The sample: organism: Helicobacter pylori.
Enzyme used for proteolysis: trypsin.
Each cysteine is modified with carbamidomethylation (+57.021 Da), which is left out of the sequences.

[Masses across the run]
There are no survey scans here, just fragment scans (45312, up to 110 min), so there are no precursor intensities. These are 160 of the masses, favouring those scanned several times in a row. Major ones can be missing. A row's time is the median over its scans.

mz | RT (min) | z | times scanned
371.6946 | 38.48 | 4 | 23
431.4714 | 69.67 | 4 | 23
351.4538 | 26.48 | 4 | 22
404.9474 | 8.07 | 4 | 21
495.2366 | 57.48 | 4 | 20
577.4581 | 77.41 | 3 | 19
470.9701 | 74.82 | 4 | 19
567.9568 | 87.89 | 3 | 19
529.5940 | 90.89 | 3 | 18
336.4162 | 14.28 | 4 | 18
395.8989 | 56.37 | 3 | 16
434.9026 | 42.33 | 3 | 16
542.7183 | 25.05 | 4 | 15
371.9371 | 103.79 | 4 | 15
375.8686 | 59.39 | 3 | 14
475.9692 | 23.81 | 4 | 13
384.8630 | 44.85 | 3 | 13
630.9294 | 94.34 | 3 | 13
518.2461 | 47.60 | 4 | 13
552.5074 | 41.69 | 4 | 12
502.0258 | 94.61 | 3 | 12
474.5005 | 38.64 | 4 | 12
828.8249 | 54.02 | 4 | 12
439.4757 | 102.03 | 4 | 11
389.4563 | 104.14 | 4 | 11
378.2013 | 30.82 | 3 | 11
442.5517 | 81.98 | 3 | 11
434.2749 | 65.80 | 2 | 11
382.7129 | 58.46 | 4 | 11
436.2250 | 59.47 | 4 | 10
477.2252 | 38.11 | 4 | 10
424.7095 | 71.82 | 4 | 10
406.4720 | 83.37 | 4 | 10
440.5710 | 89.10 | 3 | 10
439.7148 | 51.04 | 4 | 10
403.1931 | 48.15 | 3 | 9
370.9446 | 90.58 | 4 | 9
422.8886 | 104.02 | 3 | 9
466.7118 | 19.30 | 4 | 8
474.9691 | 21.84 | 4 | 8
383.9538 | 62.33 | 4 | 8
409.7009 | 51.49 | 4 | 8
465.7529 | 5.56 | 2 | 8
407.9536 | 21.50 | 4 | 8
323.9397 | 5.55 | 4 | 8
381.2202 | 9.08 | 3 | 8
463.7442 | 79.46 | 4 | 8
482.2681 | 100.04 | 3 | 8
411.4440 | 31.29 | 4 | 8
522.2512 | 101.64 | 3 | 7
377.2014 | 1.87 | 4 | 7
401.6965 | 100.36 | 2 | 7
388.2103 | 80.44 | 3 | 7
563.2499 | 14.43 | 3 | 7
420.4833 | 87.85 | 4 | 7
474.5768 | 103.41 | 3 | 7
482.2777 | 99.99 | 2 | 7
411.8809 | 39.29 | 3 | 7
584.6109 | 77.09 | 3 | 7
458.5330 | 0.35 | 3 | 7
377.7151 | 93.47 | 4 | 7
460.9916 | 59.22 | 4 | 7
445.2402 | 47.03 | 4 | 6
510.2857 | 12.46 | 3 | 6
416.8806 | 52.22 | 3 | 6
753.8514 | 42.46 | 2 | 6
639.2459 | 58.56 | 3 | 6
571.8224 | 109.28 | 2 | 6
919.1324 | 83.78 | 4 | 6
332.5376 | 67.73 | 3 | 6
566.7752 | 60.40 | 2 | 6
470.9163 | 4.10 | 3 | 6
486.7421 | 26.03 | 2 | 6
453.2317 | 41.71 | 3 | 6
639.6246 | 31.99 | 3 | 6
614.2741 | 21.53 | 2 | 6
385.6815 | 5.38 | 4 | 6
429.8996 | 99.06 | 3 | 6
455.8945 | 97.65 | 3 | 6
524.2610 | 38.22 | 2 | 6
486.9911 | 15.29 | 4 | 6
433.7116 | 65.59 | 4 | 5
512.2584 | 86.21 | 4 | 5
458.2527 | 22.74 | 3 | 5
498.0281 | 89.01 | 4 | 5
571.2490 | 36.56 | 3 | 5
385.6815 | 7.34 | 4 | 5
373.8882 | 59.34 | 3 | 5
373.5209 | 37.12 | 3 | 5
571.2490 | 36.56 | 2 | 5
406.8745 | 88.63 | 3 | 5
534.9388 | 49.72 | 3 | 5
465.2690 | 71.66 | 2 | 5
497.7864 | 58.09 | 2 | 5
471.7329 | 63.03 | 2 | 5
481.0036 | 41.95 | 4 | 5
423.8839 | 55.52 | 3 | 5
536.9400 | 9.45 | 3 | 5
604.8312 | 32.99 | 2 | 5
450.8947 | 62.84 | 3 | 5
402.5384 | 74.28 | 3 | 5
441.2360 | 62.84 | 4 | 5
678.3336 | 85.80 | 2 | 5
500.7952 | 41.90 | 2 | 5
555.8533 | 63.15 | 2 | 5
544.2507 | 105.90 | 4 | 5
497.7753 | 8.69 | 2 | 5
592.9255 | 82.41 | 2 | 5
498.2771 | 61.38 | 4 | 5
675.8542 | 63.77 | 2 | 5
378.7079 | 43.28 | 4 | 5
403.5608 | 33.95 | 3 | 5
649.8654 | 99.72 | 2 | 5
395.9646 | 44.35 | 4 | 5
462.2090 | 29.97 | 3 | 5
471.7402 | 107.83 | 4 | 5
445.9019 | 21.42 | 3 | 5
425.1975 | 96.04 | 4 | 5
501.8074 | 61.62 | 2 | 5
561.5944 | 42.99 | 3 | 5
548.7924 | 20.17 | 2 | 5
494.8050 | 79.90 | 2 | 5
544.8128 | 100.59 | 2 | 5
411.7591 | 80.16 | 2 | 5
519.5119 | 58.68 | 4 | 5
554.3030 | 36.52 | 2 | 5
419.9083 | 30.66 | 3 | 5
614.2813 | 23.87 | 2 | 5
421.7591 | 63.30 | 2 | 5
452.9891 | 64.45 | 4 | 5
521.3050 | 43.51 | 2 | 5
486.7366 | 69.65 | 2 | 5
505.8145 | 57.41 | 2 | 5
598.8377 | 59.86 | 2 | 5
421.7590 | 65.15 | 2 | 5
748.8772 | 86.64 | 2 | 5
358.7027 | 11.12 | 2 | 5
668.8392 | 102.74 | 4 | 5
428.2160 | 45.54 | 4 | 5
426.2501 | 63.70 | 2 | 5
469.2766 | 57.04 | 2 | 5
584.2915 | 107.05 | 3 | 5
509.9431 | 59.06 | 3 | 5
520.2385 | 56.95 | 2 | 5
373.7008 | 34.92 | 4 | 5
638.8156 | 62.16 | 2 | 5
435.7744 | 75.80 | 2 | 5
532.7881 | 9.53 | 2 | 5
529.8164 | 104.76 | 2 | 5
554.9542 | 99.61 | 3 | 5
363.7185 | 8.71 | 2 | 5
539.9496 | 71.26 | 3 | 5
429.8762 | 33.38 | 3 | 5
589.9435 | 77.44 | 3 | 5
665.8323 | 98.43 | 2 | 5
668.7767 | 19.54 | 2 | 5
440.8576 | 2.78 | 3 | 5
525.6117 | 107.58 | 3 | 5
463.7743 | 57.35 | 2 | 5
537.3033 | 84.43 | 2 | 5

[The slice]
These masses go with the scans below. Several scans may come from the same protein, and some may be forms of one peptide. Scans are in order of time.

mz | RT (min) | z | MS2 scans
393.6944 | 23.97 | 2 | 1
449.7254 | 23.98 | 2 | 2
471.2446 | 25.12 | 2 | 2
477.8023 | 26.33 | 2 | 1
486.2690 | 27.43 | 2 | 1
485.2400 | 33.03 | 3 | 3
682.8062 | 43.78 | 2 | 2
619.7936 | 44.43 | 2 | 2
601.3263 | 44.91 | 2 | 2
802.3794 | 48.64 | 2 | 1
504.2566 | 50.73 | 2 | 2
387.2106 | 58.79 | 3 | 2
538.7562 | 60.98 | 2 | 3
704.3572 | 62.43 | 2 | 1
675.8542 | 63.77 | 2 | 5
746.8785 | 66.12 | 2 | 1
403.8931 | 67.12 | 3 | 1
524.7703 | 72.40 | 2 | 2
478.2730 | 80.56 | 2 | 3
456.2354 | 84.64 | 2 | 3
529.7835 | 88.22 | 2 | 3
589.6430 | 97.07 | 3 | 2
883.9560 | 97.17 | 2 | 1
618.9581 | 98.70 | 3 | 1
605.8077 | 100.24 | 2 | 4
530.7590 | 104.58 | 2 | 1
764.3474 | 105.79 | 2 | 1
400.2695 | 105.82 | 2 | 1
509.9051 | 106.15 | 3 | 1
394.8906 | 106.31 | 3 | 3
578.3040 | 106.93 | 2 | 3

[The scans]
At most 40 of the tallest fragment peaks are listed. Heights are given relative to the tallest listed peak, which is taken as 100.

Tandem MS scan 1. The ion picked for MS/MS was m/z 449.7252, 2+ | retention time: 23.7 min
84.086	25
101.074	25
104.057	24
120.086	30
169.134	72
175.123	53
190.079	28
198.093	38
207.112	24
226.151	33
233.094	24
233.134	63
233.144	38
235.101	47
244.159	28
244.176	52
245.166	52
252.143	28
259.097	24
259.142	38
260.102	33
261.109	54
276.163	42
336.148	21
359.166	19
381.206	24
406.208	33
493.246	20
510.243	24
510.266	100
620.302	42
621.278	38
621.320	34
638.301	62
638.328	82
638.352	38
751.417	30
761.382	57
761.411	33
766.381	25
Fragment matches: 276.163 (y2); 510.266 (y4); 638.328 (y5); 751.417 (y6); 259.142 (y2-NH3); 406.208 (y3-NH3); 493.246 (y4-NH3); 233.134 (a2)
Proposed sequence: M(+15.99)IQSFTR, probability 0.99
From: Large ribosomal subunit protein uL14 (rplN, P56039)

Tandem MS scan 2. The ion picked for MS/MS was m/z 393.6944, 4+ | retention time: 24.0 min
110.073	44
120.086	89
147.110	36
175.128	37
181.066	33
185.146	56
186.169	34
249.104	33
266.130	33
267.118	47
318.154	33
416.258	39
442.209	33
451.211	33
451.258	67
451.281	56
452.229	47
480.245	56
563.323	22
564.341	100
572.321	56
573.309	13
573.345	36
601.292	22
Fragment matches: nothing assigned
Proposed sequence: unassigned

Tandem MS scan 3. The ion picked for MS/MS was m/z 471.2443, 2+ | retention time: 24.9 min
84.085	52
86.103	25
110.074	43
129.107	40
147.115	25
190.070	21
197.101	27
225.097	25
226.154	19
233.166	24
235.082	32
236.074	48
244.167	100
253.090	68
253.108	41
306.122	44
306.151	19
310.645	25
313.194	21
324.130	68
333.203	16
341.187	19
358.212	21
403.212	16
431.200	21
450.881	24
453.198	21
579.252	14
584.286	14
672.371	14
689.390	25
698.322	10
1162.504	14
Fragment matches: 147.115 (y1); 244.167 (y2); 358.212 (y3); 689.390 (y6); 253.090 (b2); 324.130 (b3); 584.286 (b5); 698.322 (b6); 226.154 (y2-H2O); 341.187 (y3-NH3); 672.371 (y6-NH3); 235.082 (b2-H2O); 306.122 (b3-H2O); 225.097 (a2); 110.074 (H immonium)
Proposed sequence: DHAFLNPK, probability 0.99
From: Hydroxyacid dehydrogenase (BB468_04835, A0AB36S3N4)

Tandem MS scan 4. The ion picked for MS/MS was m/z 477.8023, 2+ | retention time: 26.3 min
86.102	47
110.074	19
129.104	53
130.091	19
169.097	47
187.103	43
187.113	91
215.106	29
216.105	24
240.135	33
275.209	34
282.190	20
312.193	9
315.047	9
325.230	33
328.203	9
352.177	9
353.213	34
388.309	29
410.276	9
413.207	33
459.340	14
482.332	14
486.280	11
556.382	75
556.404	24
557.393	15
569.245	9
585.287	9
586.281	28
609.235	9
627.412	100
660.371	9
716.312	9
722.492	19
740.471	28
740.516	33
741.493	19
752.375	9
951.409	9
Fragment matches: 275.209 (y2); 556.382 (y5); 627.412 (y6); 740.516 (y7); 215.106 (b2); 129.104 (y1-H2O); 240.135 (int(APA)); 410.276 (int(PAIK))
Proposed sequence: DVIAPAIKK, probability 0.98
From: Glutamine ABC transporter substrate-binding protein (B0X41_06320, A0AB36KAP4)

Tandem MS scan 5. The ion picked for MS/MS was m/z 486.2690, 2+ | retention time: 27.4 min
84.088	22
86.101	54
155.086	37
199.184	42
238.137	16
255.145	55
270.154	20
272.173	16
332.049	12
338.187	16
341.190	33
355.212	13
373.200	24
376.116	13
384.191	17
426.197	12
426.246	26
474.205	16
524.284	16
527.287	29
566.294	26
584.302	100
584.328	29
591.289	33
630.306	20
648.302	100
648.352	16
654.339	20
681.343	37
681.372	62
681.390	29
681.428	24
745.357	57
Fragment matches: 272.173 (y2); 591.289 (y5); 648.302 (y6); 745.357 (y7); 255.145 (y2-NH3); 426.246 (y4-CH4SO); 630.306 (y6-H2O); 681.372 (y7-CH4SO); 199.184 (a2); 474.205 (int(PGTAM(+15.99)))
Proposed sequence: LLPGTAM(+15.99)PR, probability 0.99
From: Cytochrome C (CV728_08190, A0A518YH51)

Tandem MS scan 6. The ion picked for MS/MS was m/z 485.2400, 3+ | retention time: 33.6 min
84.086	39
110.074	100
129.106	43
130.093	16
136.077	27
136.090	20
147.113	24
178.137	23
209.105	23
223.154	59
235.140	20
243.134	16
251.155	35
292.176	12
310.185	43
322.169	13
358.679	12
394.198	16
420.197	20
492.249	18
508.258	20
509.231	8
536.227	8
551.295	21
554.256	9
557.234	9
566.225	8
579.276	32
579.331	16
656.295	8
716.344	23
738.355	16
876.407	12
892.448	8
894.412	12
Fragment matches: 147.113 (y1); 554.256 (y4); 738.355 (y6); 251.155 (b2); 508.258 (b4); 716.344 (b6); 358.679 (b6^2); 394.198 (b7^2); 536.227 (y4-H2O); 223.154 (a2); 209.105 (int(AH)); 243.134 (int(IE)); 110.074 (H immonium); 136.077 (Y immonium)
Proposed sequence: HIEQAHALEDYK, probability 0.99
From: Dihydroorotate dehydrogenase (quinone) (pyrD, A0AAE7ASY8)

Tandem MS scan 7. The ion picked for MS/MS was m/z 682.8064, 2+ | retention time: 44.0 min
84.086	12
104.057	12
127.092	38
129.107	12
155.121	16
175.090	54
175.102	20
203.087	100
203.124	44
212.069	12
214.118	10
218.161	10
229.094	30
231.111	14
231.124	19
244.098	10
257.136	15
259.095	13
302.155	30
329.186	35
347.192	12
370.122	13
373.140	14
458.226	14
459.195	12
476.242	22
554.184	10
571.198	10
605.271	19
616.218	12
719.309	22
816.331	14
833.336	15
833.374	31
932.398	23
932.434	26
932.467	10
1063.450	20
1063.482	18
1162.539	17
Fragment matches: 347.192 (y3); 476.242 (y4); 605.271 (y5); 719.309 (y6); 833.374 (y7); 932.434 (y8); 1063.482 (y9); 1162.539 (y10); 203.087 (b2); 302.155 (b3); 329.186 (y3-H2O); 458.226 (y4-H2O); 816.331 (y7-NH3); 175.090 (a2); 214.118 (int(VN)); 229.094 (int(NN)); 259.095 (int(EE)); 373.140 (int(NEE))
Proposed sequence: AMVMVNNEEEAK, probability 0.99
From: Hop family outer membrane protein HopL (hopL, A0AAE7TR77)

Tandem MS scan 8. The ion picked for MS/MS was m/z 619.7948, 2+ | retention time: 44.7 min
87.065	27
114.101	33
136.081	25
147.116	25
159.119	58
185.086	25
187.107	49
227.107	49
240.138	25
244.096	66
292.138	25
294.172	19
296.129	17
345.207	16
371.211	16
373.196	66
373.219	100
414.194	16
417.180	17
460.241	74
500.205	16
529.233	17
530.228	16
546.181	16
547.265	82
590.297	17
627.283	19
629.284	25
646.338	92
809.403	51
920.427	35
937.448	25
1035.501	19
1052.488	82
Fragment matches: 460.241 (y4); 547.265 (y5); 646.338 (y6); 809.403 (y7); 937.448 (y8); 1052.488 (y9); 187.107 (b2); 920.427 (y8-NH3)
Proposed sequence: SVDQYVSSPEK, probability 0.99
From: Type I restriction enzyme endonuclease subunit (HGK51_07425, A0ABD7CFG3)

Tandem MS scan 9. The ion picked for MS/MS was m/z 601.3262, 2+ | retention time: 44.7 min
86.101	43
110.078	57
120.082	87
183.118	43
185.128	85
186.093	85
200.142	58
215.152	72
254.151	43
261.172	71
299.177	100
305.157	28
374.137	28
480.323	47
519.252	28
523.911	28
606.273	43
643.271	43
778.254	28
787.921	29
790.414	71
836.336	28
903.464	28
Fragment matches: 519.252 (y5); 606.273 (y6); 790.414 (y8); 185.128 (b2); 299.177 (b3)
Proposed sequence: IANIIASSGNNK, probability 0.90
From: Hop family outer membrane protein HopL (hopL, A0AAE7TR77)

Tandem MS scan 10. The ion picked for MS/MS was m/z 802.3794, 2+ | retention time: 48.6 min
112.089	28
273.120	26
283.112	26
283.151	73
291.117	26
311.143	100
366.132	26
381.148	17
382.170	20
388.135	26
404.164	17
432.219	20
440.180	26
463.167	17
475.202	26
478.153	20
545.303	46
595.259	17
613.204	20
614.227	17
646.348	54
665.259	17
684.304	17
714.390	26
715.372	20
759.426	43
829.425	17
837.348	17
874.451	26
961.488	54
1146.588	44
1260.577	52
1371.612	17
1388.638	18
Fragment matches: 432.219 (y3); 545.303 (y4); 646.348 (y5); 759.426 (y6); 874.451 (y7); 961.488 (y8); 1146.588 (y10); 440.180 (b4-H2O)
Proposed sequence: NTQNNASDLTIQER, probability 0.99
From: Pilus assembly protein PilN (HG562_01620, A0A0L0PYX6)

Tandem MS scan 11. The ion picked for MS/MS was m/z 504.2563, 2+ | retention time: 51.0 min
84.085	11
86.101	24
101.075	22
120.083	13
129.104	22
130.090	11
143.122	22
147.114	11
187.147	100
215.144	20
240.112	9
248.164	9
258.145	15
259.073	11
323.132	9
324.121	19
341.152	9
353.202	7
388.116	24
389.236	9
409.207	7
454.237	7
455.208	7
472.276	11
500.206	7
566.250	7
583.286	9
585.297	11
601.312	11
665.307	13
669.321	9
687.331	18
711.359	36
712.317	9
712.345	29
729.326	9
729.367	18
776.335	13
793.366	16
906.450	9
Fragment matches: 147.114 (y1); 389.236 (y3); 665.307 (y5); 793.366 (y6); 906.450 (y7); 258.145 (y2-H2O); 601.312 (y5-CH4SO); 729.367 (y6-CH4SO); 776.335 (y6-NH3); 455.208 (b4-NH3)
Proposed sequence: TLQEM(+15.99)LEK, probability 0.99
From: Large ribosomal subunit protein uL13 (rplM, P56038)

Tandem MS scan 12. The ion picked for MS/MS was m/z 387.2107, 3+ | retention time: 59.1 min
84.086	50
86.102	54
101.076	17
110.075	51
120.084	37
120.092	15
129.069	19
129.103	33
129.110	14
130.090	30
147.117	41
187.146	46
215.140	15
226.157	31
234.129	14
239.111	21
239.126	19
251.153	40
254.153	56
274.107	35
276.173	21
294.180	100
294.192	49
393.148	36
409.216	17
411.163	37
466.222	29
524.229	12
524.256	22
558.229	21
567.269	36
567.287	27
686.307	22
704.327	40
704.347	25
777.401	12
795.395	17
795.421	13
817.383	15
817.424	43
Fragment matches: 294.180 (y2); 409.216 (y3); 466.222 (y4); 567.269 (y5); 704.327 (y6); 817.424 (y7); 129.103 (y1-H2O); 686.307 (y6-H2O)
Proposed sequence: AGTIIHTGDFK, probability 0.99
From: Ribonuclease J (rnj, P56185)

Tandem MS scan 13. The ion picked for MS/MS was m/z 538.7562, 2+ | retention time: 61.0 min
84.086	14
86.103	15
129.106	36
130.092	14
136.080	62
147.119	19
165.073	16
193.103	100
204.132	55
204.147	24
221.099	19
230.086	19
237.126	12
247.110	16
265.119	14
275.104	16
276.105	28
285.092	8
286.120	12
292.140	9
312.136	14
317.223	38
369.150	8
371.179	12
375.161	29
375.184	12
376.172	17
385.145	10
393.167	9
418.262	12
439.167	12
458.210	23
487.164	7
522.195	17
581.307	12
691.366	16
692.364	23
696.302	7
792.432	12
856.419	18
Fragment matches: 204.132 (y2); 317.223 (y3); 418.262 (y4); 856.419 (y7); 691.366 (y6-H2O); 692.364 (y6-NH3); 696.302 (b6-CH4SO)
Proposed sequence: GYM(+15.99)QYTIGK, probability 0.99
From: tRNA-specific 2-thiouridylase MnmA (mnmA, Q9ZJQ0)

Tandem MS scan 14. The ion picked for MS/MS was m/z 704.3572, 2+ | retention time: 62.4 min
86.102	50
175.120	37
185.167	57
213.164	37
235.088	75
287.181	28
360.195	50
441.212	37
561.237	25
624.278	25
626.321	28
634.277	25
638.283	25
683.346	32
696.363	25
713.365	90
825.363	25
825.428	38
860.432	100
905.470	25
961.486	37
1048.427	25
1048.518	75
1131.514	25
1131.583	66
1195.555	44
Fragment matches: 175.120 (y1); 713.365 (y6); 860.432 (y7); 961.486 (y8); 1048.518 (y9); 1195.555 (y10); 213.164 (b2); 360.195 (b3); 185.167 (a2)
Proposed sequence: VIM(+15.99)STFSSNIHR, probability 0.99
From: Ribonuclease J (rnj, P56185)

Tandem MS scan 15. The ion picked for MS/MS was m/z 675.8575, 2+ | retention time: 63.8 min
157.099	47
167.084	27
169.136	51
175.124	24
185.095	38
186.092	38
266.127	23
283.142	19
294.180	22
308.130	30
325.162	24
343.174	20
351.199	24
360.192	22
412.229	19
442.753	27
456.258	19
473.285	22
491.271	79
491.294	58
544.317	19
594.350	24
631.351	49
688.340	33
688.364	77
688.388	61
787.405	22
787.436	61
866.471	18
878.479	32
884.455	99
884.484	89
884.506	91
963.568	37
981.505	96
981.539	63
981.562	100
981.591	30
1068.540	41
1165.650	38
Fragment matches: 360.192 (y3); 473.285 (y4); 544.317 (y5); 631.351 (y6); 688.364 (y7); 787.436 (y8); 884.484 (y9); 442.753 (y9^2); 981.539 (y10); 491.271 (y10^2); 1165.650 (y12); 283.142 (b3); 343.174 (y3-NH3); 456.258 (y4-NH3); 866.471 (y9-H2O); 294.180 (int(PPV)); 351.199 (int(PPVG))
Proposed sequence: ANPSPPVGSALGQR, probability 0.75

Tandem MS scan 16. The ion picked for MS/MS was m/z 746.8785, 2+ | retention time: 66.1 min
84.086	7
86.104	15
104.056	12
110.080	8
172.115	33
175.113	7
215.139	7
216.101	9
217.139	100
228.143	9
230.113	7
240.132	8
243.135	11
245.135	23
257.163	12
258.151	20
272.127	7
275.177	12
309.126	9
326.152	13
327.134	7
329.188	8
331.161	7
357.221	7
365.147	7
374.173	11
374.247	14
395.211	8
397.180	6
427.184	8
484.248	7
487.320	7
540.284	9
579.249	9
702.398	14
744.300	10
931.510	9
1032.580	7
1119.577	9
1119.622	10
Fragment matches: 275.177 (y2); 374.247 (y3); 487.320 (y4); 931.510 (y8); 1032.580 (y9); 1119.622 (y10); 245.135 (b2); 374.173 (b3); 257.163 (y2-H2O); 258.151 (y2-NH3); 357.221 (y3-NH3); 217.139 (a2); 329.188 (int(NTL)); 104.056 (M immonium)
Proposed sequence: MLESTTQNTLVQK, probability 0.99
From: Methyltransferase (BB432_03735, A0AAX0RIU9)

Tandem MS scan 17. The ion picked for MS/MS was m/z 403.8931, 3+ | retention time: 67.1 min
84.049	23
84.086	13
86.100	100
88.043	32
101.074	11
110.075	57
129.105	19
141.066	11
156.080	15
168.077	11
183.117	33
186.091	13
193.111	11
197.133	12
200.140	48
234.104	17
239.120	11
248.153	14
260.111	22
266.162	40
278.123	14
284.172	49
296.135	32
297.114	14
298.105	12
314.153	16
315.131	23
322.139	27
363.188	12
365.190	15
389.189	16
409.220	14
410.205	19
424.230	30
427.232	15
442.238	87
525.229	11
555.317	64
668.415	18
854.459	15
Fragment matches: 284.172 (y2); 193.111 (y3^2); 442.238 (y4); 555.317 (y5); 668.415 (y6); 854.459 (y8); 424.230 (y4-H2O); 525.229 (b5-NH3); 200.140 (a2); 278.123 (int(GTH-H2O)); 296.135 (int(GTH))
Proposed sequence: NLQGEIIGTHK, probability 0.99
From: a variant or close relative of tRNA-specific 2-thiouridylase MnmA (mnmA, Q9ZJQ0)

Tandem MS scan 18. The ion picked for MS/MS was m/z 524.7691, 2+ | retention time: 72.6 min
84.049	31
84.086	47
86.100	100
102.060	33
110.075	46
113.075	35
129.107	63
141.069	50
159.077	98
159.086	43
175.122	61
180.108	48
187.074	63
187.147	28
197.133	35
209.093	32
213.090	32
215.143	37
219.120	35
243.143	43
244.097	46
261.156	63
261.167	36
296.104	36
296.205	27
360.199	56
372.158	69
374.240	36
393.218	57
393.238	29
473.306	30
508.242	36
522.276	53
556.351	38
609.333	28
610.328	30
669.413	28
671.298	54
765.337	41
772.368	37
Fragment matches: 261.156 (y2); 374.240 (y3); 473.306 (y4); 187.074 (b2); 243.143 (y2-H2O); 159.077 (a2)
Proposed sequence: DAEIM(+15.99)VLNK, probability 0.98
From: Hydroxyacid dehydrogenase (BB468_04835, A0AB36S3N4)

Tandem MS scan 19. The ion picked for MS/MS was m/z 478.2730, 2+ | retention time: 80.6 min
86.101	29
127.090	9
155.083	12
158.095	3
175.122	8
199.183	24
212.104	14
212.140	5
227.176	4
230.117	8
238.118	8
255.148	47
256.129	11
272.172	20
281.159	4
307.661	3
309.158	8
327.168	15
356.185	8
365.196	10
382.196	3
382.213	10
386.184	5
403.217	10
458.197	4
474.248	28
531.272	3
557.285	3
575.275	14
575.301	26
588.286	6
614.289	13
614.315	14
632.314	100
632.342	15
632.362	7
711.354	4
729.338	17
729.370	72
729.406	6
Compared with scan 5, this peptide measures about 15.99 Da lighter. The peaks in common include that scan's y2. Moved by the same mass: that scan's y5 to 575.301, y6 to 632.314, y7 to 729.370.
Fragment matches: 175.122 (y1); 272.172 (y2); 403.217 (y3); 474.248 (y4); 575.301 (y5); 632.314 (y6); 729.370 (y7); 365.196 (y7^2); 227.176 (b2); 158.095 (y1-NH3); 255.148 (y2-NH3); 386.184 (y3-NH3); 557.285 (y5-H2O); 614.315 (y6-H2O); 307.661 (y6-H2O^2); 711.354 (y7-H2O); 356.185 (y7-H2O^2); 199.183 (a2); 155.083 (int(PG)); 238.118 (int(PGT-H2O)); 256.129 (int(PGT)); 327.168 (int(PGTA))
Proposed sequence: LLPGTAMPR, probability 0.99
From: Cytochrome C (CV728_08190, A0A518YH51)

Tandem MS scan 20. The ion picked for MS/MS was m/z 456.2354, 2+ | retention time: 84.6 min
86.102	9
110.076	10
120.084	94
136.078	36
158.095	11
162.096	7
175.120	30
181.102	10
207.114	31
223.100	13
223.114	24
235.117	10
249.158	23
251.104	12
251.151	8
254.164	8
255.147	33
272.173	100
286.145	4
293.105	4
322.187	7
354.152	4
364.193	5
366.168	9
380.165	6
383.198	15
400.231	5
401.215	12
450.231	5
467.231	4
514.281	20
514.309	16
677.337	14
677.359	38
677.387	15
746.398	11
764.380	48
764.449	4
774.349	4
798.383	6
Fragment matches: 175.120 (y1); 272.173 (y2); 401.215 (y3); 677.359 (y5); 158.095 (y1-NH3); 254.164 (y2-H2O); 255.147 (y2-NH3); 383.198 (y3-H2O); 380.165 (b3-H2O); 207.114 (a2); 251.104 (int(SY)); 120.084 (F immonium); 136.078 (Y immonium)
Proposed sequence: FSYIEPR, probability 0.99
From: Pilus assembly protein PilN (HG562_01620, A0A0L0PYX6)

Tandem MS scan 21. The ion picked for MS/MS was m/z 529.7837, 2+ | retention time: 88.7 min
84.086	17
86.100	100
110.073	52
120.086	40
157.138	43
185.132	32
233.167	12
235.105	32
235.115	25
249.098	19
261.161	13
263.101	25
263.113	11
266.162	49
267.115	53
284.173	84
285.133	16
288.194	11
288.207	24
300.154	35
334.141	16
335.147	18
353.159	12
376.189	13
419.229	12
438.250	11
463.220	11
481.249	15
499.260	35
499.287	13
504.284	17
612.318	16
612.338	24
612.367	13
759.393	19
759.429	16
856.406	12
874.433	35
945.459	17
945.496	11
Fragment matches: 284.173 (y2); 499.260 (y4); 612.338 (y5); 759.429 (y6); 874.433 (y7); 945.496 (y8); 185.132 (b2); 300.154 (b3); 266.162 (y2-H2O); 481.249 (y4-H2O); 334.141 (int(ADF)); 335.147 (int(SQH-H2O)); 353.159 (int(SQH)); 376.189 (int(DFL)); 463.220 (int(DFLS)); 110.073 (H immonium)
Proposed sequence: LADFLSQHK, probability 0.99
From: Rhodanese-like domain-containing protein (ECC12_05255, A0A438PSP6)

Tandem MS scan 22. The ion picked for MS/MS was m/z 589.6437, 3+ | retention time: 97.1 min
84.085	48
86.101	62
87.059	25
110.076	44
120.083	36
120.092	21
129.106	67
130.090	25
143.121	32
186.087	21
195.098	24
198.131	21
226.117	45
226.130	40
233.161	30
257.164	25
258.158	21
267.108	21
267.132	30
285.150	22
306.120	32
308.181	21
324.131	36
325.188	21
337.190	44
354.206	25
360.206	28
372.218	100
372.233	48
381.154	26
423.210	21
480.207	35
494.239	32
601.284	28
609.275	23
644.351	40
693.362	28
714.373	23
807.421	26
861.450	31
Fragment matches: 372.218 (y3); 601.284 (y5); 714.373 (y6); 861.450 (y7); 257.164 (b3); 693.362 (b7); 807.421 (b8); 120.083 (F immonium)
Proposed sequence: AKGEHGLNVFINDPQK, probability 0.90
From: Cytochrome C (CV728_08190, A0A518YH51)

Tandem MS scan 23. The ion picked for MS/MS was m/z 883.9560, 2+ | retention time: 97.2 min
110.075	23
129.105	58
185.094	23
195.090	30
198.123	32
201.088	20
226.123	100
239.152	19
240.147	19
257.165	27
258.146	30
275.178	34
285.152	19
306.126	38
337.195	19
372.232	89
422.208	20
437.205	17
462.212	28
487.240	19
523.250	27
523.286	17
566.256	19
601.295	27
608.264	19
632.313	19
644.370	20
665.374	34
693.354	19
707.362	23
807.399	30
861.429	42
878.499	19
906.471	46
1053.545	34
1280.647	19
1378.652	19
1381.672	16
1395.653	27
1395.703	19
Same neutral mass as scan 22, in a different charge state and at about the same time. Recurring here: scan 22's b3, b7 and y5.
Fragment matches: 601.295 (y5); 257.165 (b3); 693.354 (b7); 807.399 (b8); 906.471 (b9); 1053.545 (b10); 1395.703 (b13); 258.146 (y2-NH3); 239.152 (b3-H2O); 1378.652 (b13-NH3); 665.374 (a7); 285.152 (int(GLN))
Proposed sequence: AKGEHGLNVFINDPQK, probability 0.90
From: Cytochrome C (CV728_08190, A0A518YH51)

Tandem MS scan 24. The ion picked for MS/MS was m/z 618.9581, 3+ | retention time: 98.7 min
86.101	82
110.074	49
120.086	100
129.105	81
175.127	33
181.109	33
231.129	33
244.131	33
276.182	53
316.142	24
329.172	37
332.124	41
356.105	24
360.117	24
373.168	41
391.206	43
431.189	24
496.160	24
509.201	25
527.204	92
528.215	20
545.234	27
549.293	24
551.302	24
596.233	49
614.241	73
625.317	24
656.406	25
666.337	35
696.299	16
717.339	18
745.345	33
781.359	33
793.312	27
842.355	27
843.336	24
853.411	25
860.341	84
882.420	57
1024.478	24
Fragment matches: 666.337 (y5); 781.359 (y6); 882.420 (y7); 745.345 (b7); 373.168 (b7^2); 860.341 (b8); 527.204 (b5-H2O); 614.241 (b6-H2O); 842.355 (b8-H2O); 843.336 (b8-NH3); 717.339 (a7)
Proposed sequence: EGDKDSIDITDDEFKK, probability 0.90
From: Methyltransferase (BB432_03735, A0AAX0RIU9)

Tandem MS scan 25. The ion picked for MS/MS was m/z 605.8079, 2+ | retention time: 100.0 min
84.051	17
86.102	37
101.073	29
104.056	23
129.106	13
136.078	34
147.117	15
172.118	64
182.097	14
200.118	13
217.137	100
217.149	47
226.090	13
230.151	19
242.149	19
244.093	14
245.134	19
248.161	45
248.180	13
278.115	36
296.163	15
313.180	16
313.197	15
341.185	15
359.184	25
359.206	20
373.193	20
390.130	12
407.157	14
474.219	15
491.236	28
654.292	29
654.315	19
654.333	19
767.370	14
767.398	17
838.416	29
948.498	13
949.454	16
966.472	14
Fragment matches: 248.161 (y2); 491.236 (y4); 654.315 (y5); 767.398 (y6); 838.416 (y7); 966.472 (y8); 245.134 (b2); 373.193 (b3); 230.151 (y2-H2O); 474.219 (y4-NH3); 949.454 (y8-NH3); 217.137 (a2); 407.157 (int(YNE)); 136.078 (Y immonium)
Proposed sequence: MLQAIYNETK, probability 0.99
From: Ribosome-recycling factor (frr, Q9ZJX1)

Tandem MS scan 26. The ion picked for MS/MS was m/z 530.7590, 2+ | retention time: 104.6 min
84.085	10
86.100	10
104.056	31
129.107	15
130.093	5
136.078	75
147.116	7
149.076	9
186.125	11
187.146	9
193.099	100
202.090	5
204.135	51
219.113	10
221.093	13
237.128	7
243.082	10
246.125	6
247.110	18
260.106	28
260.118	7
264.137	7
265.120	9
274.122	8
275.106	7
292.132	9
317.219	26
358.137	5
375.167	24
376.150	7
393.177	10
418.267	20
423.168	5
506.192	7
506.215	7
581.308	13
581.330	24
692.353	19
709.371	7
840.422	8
Compared with scan 13, this peptide measures about 15.99 Da lighter. Shared peaks include that scan's y2, y3 and y4.
Fragment matches: 204.135 (y2); 317.219 (y3); 418.267 (y4); 581.330 (y5); 221.093 (b2); 186.125 (y2-H2O); 193.099 (a2); 247.110 (int(YT-H2O)); 260.106 (int(MQ)); 264.137 (int(QY-CO)); 265.120 (int(YT)); 292.132 (int(QY)); 375.167 (int(QYT-H2O)); 393.177 (int(QYT)); 423.168 (int(YMQ)); 136.078 (Y immonium)
Proposed sequence: GYMQYTIGK, probability 0.99
From: tRNA-specific 2-thiouridylase MnmA (mnmA, Q9ZJQ0)

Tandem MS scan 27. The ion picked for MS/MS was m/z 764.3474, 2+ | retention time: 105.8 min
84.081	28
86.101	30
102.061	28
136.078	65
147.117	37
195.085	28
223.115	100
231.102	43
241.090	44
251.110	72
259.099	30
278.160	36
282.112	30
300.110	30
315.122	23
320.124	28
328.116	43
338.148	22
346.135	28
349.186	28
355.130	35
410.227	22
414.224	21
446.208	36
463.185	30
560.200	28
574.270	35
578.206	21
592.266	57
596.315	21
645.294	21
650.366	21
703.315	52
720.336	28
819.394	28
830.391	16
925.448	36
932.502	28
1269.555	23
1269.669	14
Fragment matches: 349.186 (y3); 592.266 (y5); 720.336 (y6); 819.394 (y7); 932.502 (y8); 446.208 (y4-NH3); 574.270 (y5-H2O); 703.315 (y6-NH3); 328.116 (b3-H2O); 578.206 (b5-H2O); 84.081 (K-NH3 immonium); 136.078 (Y immonium)
Proposed sequence: EESYSIVQENAMK, probability 0.90
From: Adenylosuccinate lyase (purB, Q9ZKA2)

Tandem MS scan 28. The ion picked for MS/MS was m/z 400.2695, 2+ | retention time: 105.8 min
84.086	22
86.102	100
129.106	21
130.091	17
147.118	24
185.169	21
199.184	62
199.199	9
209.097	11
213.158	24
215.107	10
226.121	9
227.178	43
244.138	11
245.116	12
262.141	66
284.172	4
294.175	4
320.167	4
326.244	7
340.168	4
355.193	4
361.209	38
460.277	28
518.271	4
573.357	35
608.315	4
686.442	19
Fragment matches: 262.141 (y2); 361.209 (y3); 460.277 (y4); 573.357 (y5); 686.442 (y6); 227.178 (b2); 245.116 (y2-NH3); 199.184 (a2); 213.158 (int(IV)); 326.244 (int(LIV))
Proposed sequence: LLIVVDK, probability 0.98
From: Type I restriction enzyme endonuclease subunit (HGK51_07425, A0ABD7CFG3)

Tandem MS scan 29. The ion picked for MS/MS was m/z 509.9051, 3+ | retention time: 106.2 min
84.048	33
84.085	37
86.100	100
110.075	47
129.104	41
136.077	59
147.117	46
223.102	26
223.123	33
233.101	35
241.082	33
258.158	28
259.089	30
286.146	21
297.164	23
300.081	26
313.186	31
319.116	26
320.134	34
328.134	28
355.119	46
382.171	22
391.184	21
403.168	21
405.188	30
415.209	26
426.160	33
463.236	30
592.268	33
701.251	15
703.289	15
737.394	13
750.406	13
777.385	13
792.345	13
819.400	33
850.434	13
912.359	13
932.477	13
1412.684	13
Fragment matches: 463.236 (y4); 592.268 (y5); 819.400 (y7); 932.477 (y8); 259.089 (b2); 703.289 (y6-NH3); 241.082 (b2-H2O); 136.077 (Y immonium)
Proposed sequence: EESYSIVQENAMK, probability 0.90
From: Adenylosuccinate lyase (purB, Q9ZKA2)

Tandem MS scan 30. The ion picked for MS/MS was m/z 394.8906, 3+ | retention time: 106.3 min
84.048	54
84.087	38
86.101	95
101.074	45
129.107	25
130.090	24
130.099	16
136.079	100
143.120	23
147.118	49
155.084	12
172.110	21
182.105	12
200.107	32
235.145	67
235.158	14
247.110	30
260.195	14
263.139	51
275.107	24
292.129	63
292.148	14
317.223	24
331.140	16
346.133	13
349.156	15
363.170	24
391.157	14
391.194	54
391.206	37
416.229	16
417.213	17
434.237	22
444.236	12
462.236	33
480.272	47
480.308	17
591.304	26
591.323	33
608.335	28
Fragment matches: 260.195 (y2); 317.223 (y3); 480.272 (y4); 608.335 (y5); 263.139 (b2); 391.194 (b3); 462.236 (b4); 591.323 (y5-NH3); 235.145 (a2); 434.237 (a4)
Proposed sequence: VYQAIQYGIK, probability 0.99
From: Ribonuclease J (rnj, P56185)

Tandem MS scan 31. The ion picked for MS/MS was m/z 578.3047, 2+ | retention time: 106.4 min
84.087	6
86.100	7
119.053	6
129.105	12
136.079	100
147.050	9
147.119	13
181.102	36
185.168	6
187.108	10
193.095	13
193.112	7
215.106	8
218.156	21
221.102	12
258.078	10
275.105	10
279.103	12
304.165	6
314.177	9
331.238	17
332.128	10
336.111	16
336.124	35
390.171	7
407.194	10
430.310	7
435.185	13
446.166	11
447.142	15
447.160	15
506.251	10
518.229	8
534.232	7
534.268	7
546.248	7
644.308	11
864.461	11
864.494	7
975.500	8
Fragment matches: 331.238 (y3); 430.310 (y4); 864.494 (y8); 975.500 (y9-NH3); 275.105 (b2-NH3); 332.128 (b3-NH3)
Proposed sequence: YQGYDVVIAK, probability 0.90
From: Glutamine ABC transporter substrate-binding protein (B0X41_06320, A0AB36KAP4)

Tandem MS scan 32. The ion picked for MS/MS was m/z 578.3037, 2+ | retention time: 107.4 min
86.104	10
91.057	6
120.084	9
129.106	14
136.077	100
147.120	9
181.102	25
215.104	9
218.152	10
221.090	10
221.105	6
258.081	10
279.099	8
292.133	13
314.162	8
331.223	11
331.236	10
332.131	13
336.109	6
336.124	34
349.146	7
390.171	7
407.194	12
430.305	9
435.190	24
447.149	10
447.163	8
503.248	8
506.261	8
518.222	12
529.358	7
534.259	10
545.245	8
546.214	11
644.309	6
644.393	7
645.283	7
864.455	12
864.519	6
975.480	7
Fragment matches: 218.152 (y2); 331.236 (y3); 430.305 (y4); 644.393 (y6); 292.133 (b2); 349.146 (b3); 332.131 (b3-NH3); 336.124 (int(GYD)); 435.190 (int(GYDV)); 136.077 (Y immonium)
Proposed sequence: YQGYDVVIAK, probability 0.99
From: Glutamine ABC transporter substrate-binding protein (B0X41_06320, A0AB36KAP4)

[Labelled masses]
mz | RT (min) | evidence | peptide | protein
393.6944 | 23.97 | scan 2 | no label | -
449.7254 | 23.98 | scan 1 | M(+15.99)IQSFTR | rplN
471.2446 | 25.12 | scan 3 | DHAFLNPK | Hydroxyacid dehydrogenase (A0AB36S3N4)
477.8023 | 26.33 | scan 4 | DVIAPAIKK | Glutamine ABC transporter substrate-binding protein (A0AB36KAP4)
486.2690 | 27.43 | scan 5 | LLPGTAM(+15.99)PR | Cytochrome C (A0A518YH51)
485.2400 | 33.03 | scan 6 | HIEQAHALEDYK | pyrD
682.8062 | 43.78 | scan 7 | AMVMVNNEEEAK | hopL
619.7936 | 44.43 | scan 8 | SVDQYVSSPEK | Type I restriction enzyme endonuclease subunit (A0ABD7CFG3)
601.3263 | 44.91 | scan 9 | IANIIASSGNNK | hopL
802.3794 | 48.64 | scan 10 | NTQNNASDLTIQER | Pilus assembly protein PilN (A0A0L0PYX6)
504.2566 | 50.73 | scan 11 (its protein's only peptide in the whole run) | TLQEM(+15.99)LEK | rplM (rests on one peptide)
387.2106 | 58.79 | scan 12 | AGTIIHTGDFK | rnj
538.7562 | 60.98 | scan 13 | GYM(+15.99)QYTIGK | mnmA
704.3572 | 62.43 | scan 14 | VIM(+15.99)STFSSNIHR | rnj
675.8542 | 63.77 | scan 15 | ANPSPPVGSALGQR (uncertain) | -
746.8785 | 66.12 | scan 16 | MLESTTQNTLVQK | Methyltransferase (A0AAX0RIU9)
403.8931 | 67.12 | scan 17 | NLQGEIIGTHK | a variant or close relative of mnmA
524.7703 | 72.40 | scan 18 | DAEIM(+15.99)VLNK | Hydroxyacid dehydrogenase (A0AB36S3N4)
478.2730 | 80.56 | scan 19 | LLPGTAMPR | Cytochrome C (A0A518YH51)
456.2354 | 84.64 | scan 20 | FSYIEPR | Pilus assembly protein PilN (A0A0L0PYX6)
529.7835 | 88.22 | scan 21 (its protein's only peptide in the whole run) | LADFLSQHK | Rhodanese-like domain-containing protein (A0A438PSP6) (rests on one peptide)
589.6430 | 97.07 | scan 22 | AKGEHGLNVFINDPQK | Cytochrome C (A0A518YH51)
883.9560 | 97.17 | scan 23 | AKGEHGLNVFINDPQK | Cytochrome C (A0A518YH51)
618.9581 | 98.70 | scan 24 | EGDKDSIDITDDEFKK | Methyltransferase (A0AAX0RIU9)
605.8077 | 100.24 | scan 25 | MLQAIYNETK | frr
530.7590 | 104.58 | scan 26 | GYMQYTIGK | mnmA
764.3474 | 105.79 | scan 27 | EESYSIVQENAMK | purB
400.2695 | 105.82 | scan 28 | LLIVVDK | Type I restriction enzyme endonuclease subunit (A0ABD7CFG3)
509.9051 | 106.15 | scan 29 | EESYSIVQENAMK | purB
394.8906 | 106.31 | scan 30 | VYQAIQYGIK | rnj
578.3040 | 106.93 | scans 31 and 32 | YQGYDVVIAK | Glutamine ABC transporter substrate-binding protein (A0AB36KAP4)

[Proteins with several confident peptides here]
- Scans 3 and 18: 2 peptides of Hydroxyacid dehydrogenase (BB468_04835, A0AB36S3N4). These scans cover residues 46-54 and 269-276 of its 314 residues.
- Scans 4, 31 and 32: 2 peptides of Glutamine ABC transporter substrate-binding protein (B0X41_06320, A0AB36KAP4). These scans cover residues 64-73 and 223-231 of its 277 residues.
- Scans 5, 19, 22 and 23: 2 peptides of Cytochrome C (CV728_08190, A0A518YH51). These scans cover residues 205-229 of its 285 residues.
- Scans 7 and 9: 2 peptides of Hop family outer membrane protein HopL (hopL, A0AAE7TR77). These scans cover residues 557-568 and 856-867 of its 1231 residues.
- Scans 8 and 28: 2 peptides of Type I restriction enzyme endonuclease subunit (HGK51_07425, A0ABD7CFG3). These scans cover residues 434-444 and 601-607 of its 991 residues.
- Scans 10 and 20: 2 peptides of Pilus assembly protein PilN (HG562_01620, A0A0L0PYX6). These scans cover residues 3-9 and 45-58 of its 177 residues.
- Scans 12, 14 and 30: 3 peptides of Ribonuclease J (rnj, P56185). These scans cover residues 289-299 and 360-381 of its 689 residues.
- Scans 13, 17 and 26: 2 peptides of tRNA-specific 2-thiouridylase MnmA (mnmA, Q9ZJQ0) or of its close relatives.
- Scans 16 and 24: 2 peptides of Methyltransferase (BB432_03735, A0AAX0RIU9). These scans cover residues 50-62 and 266-281 of its 372 residues.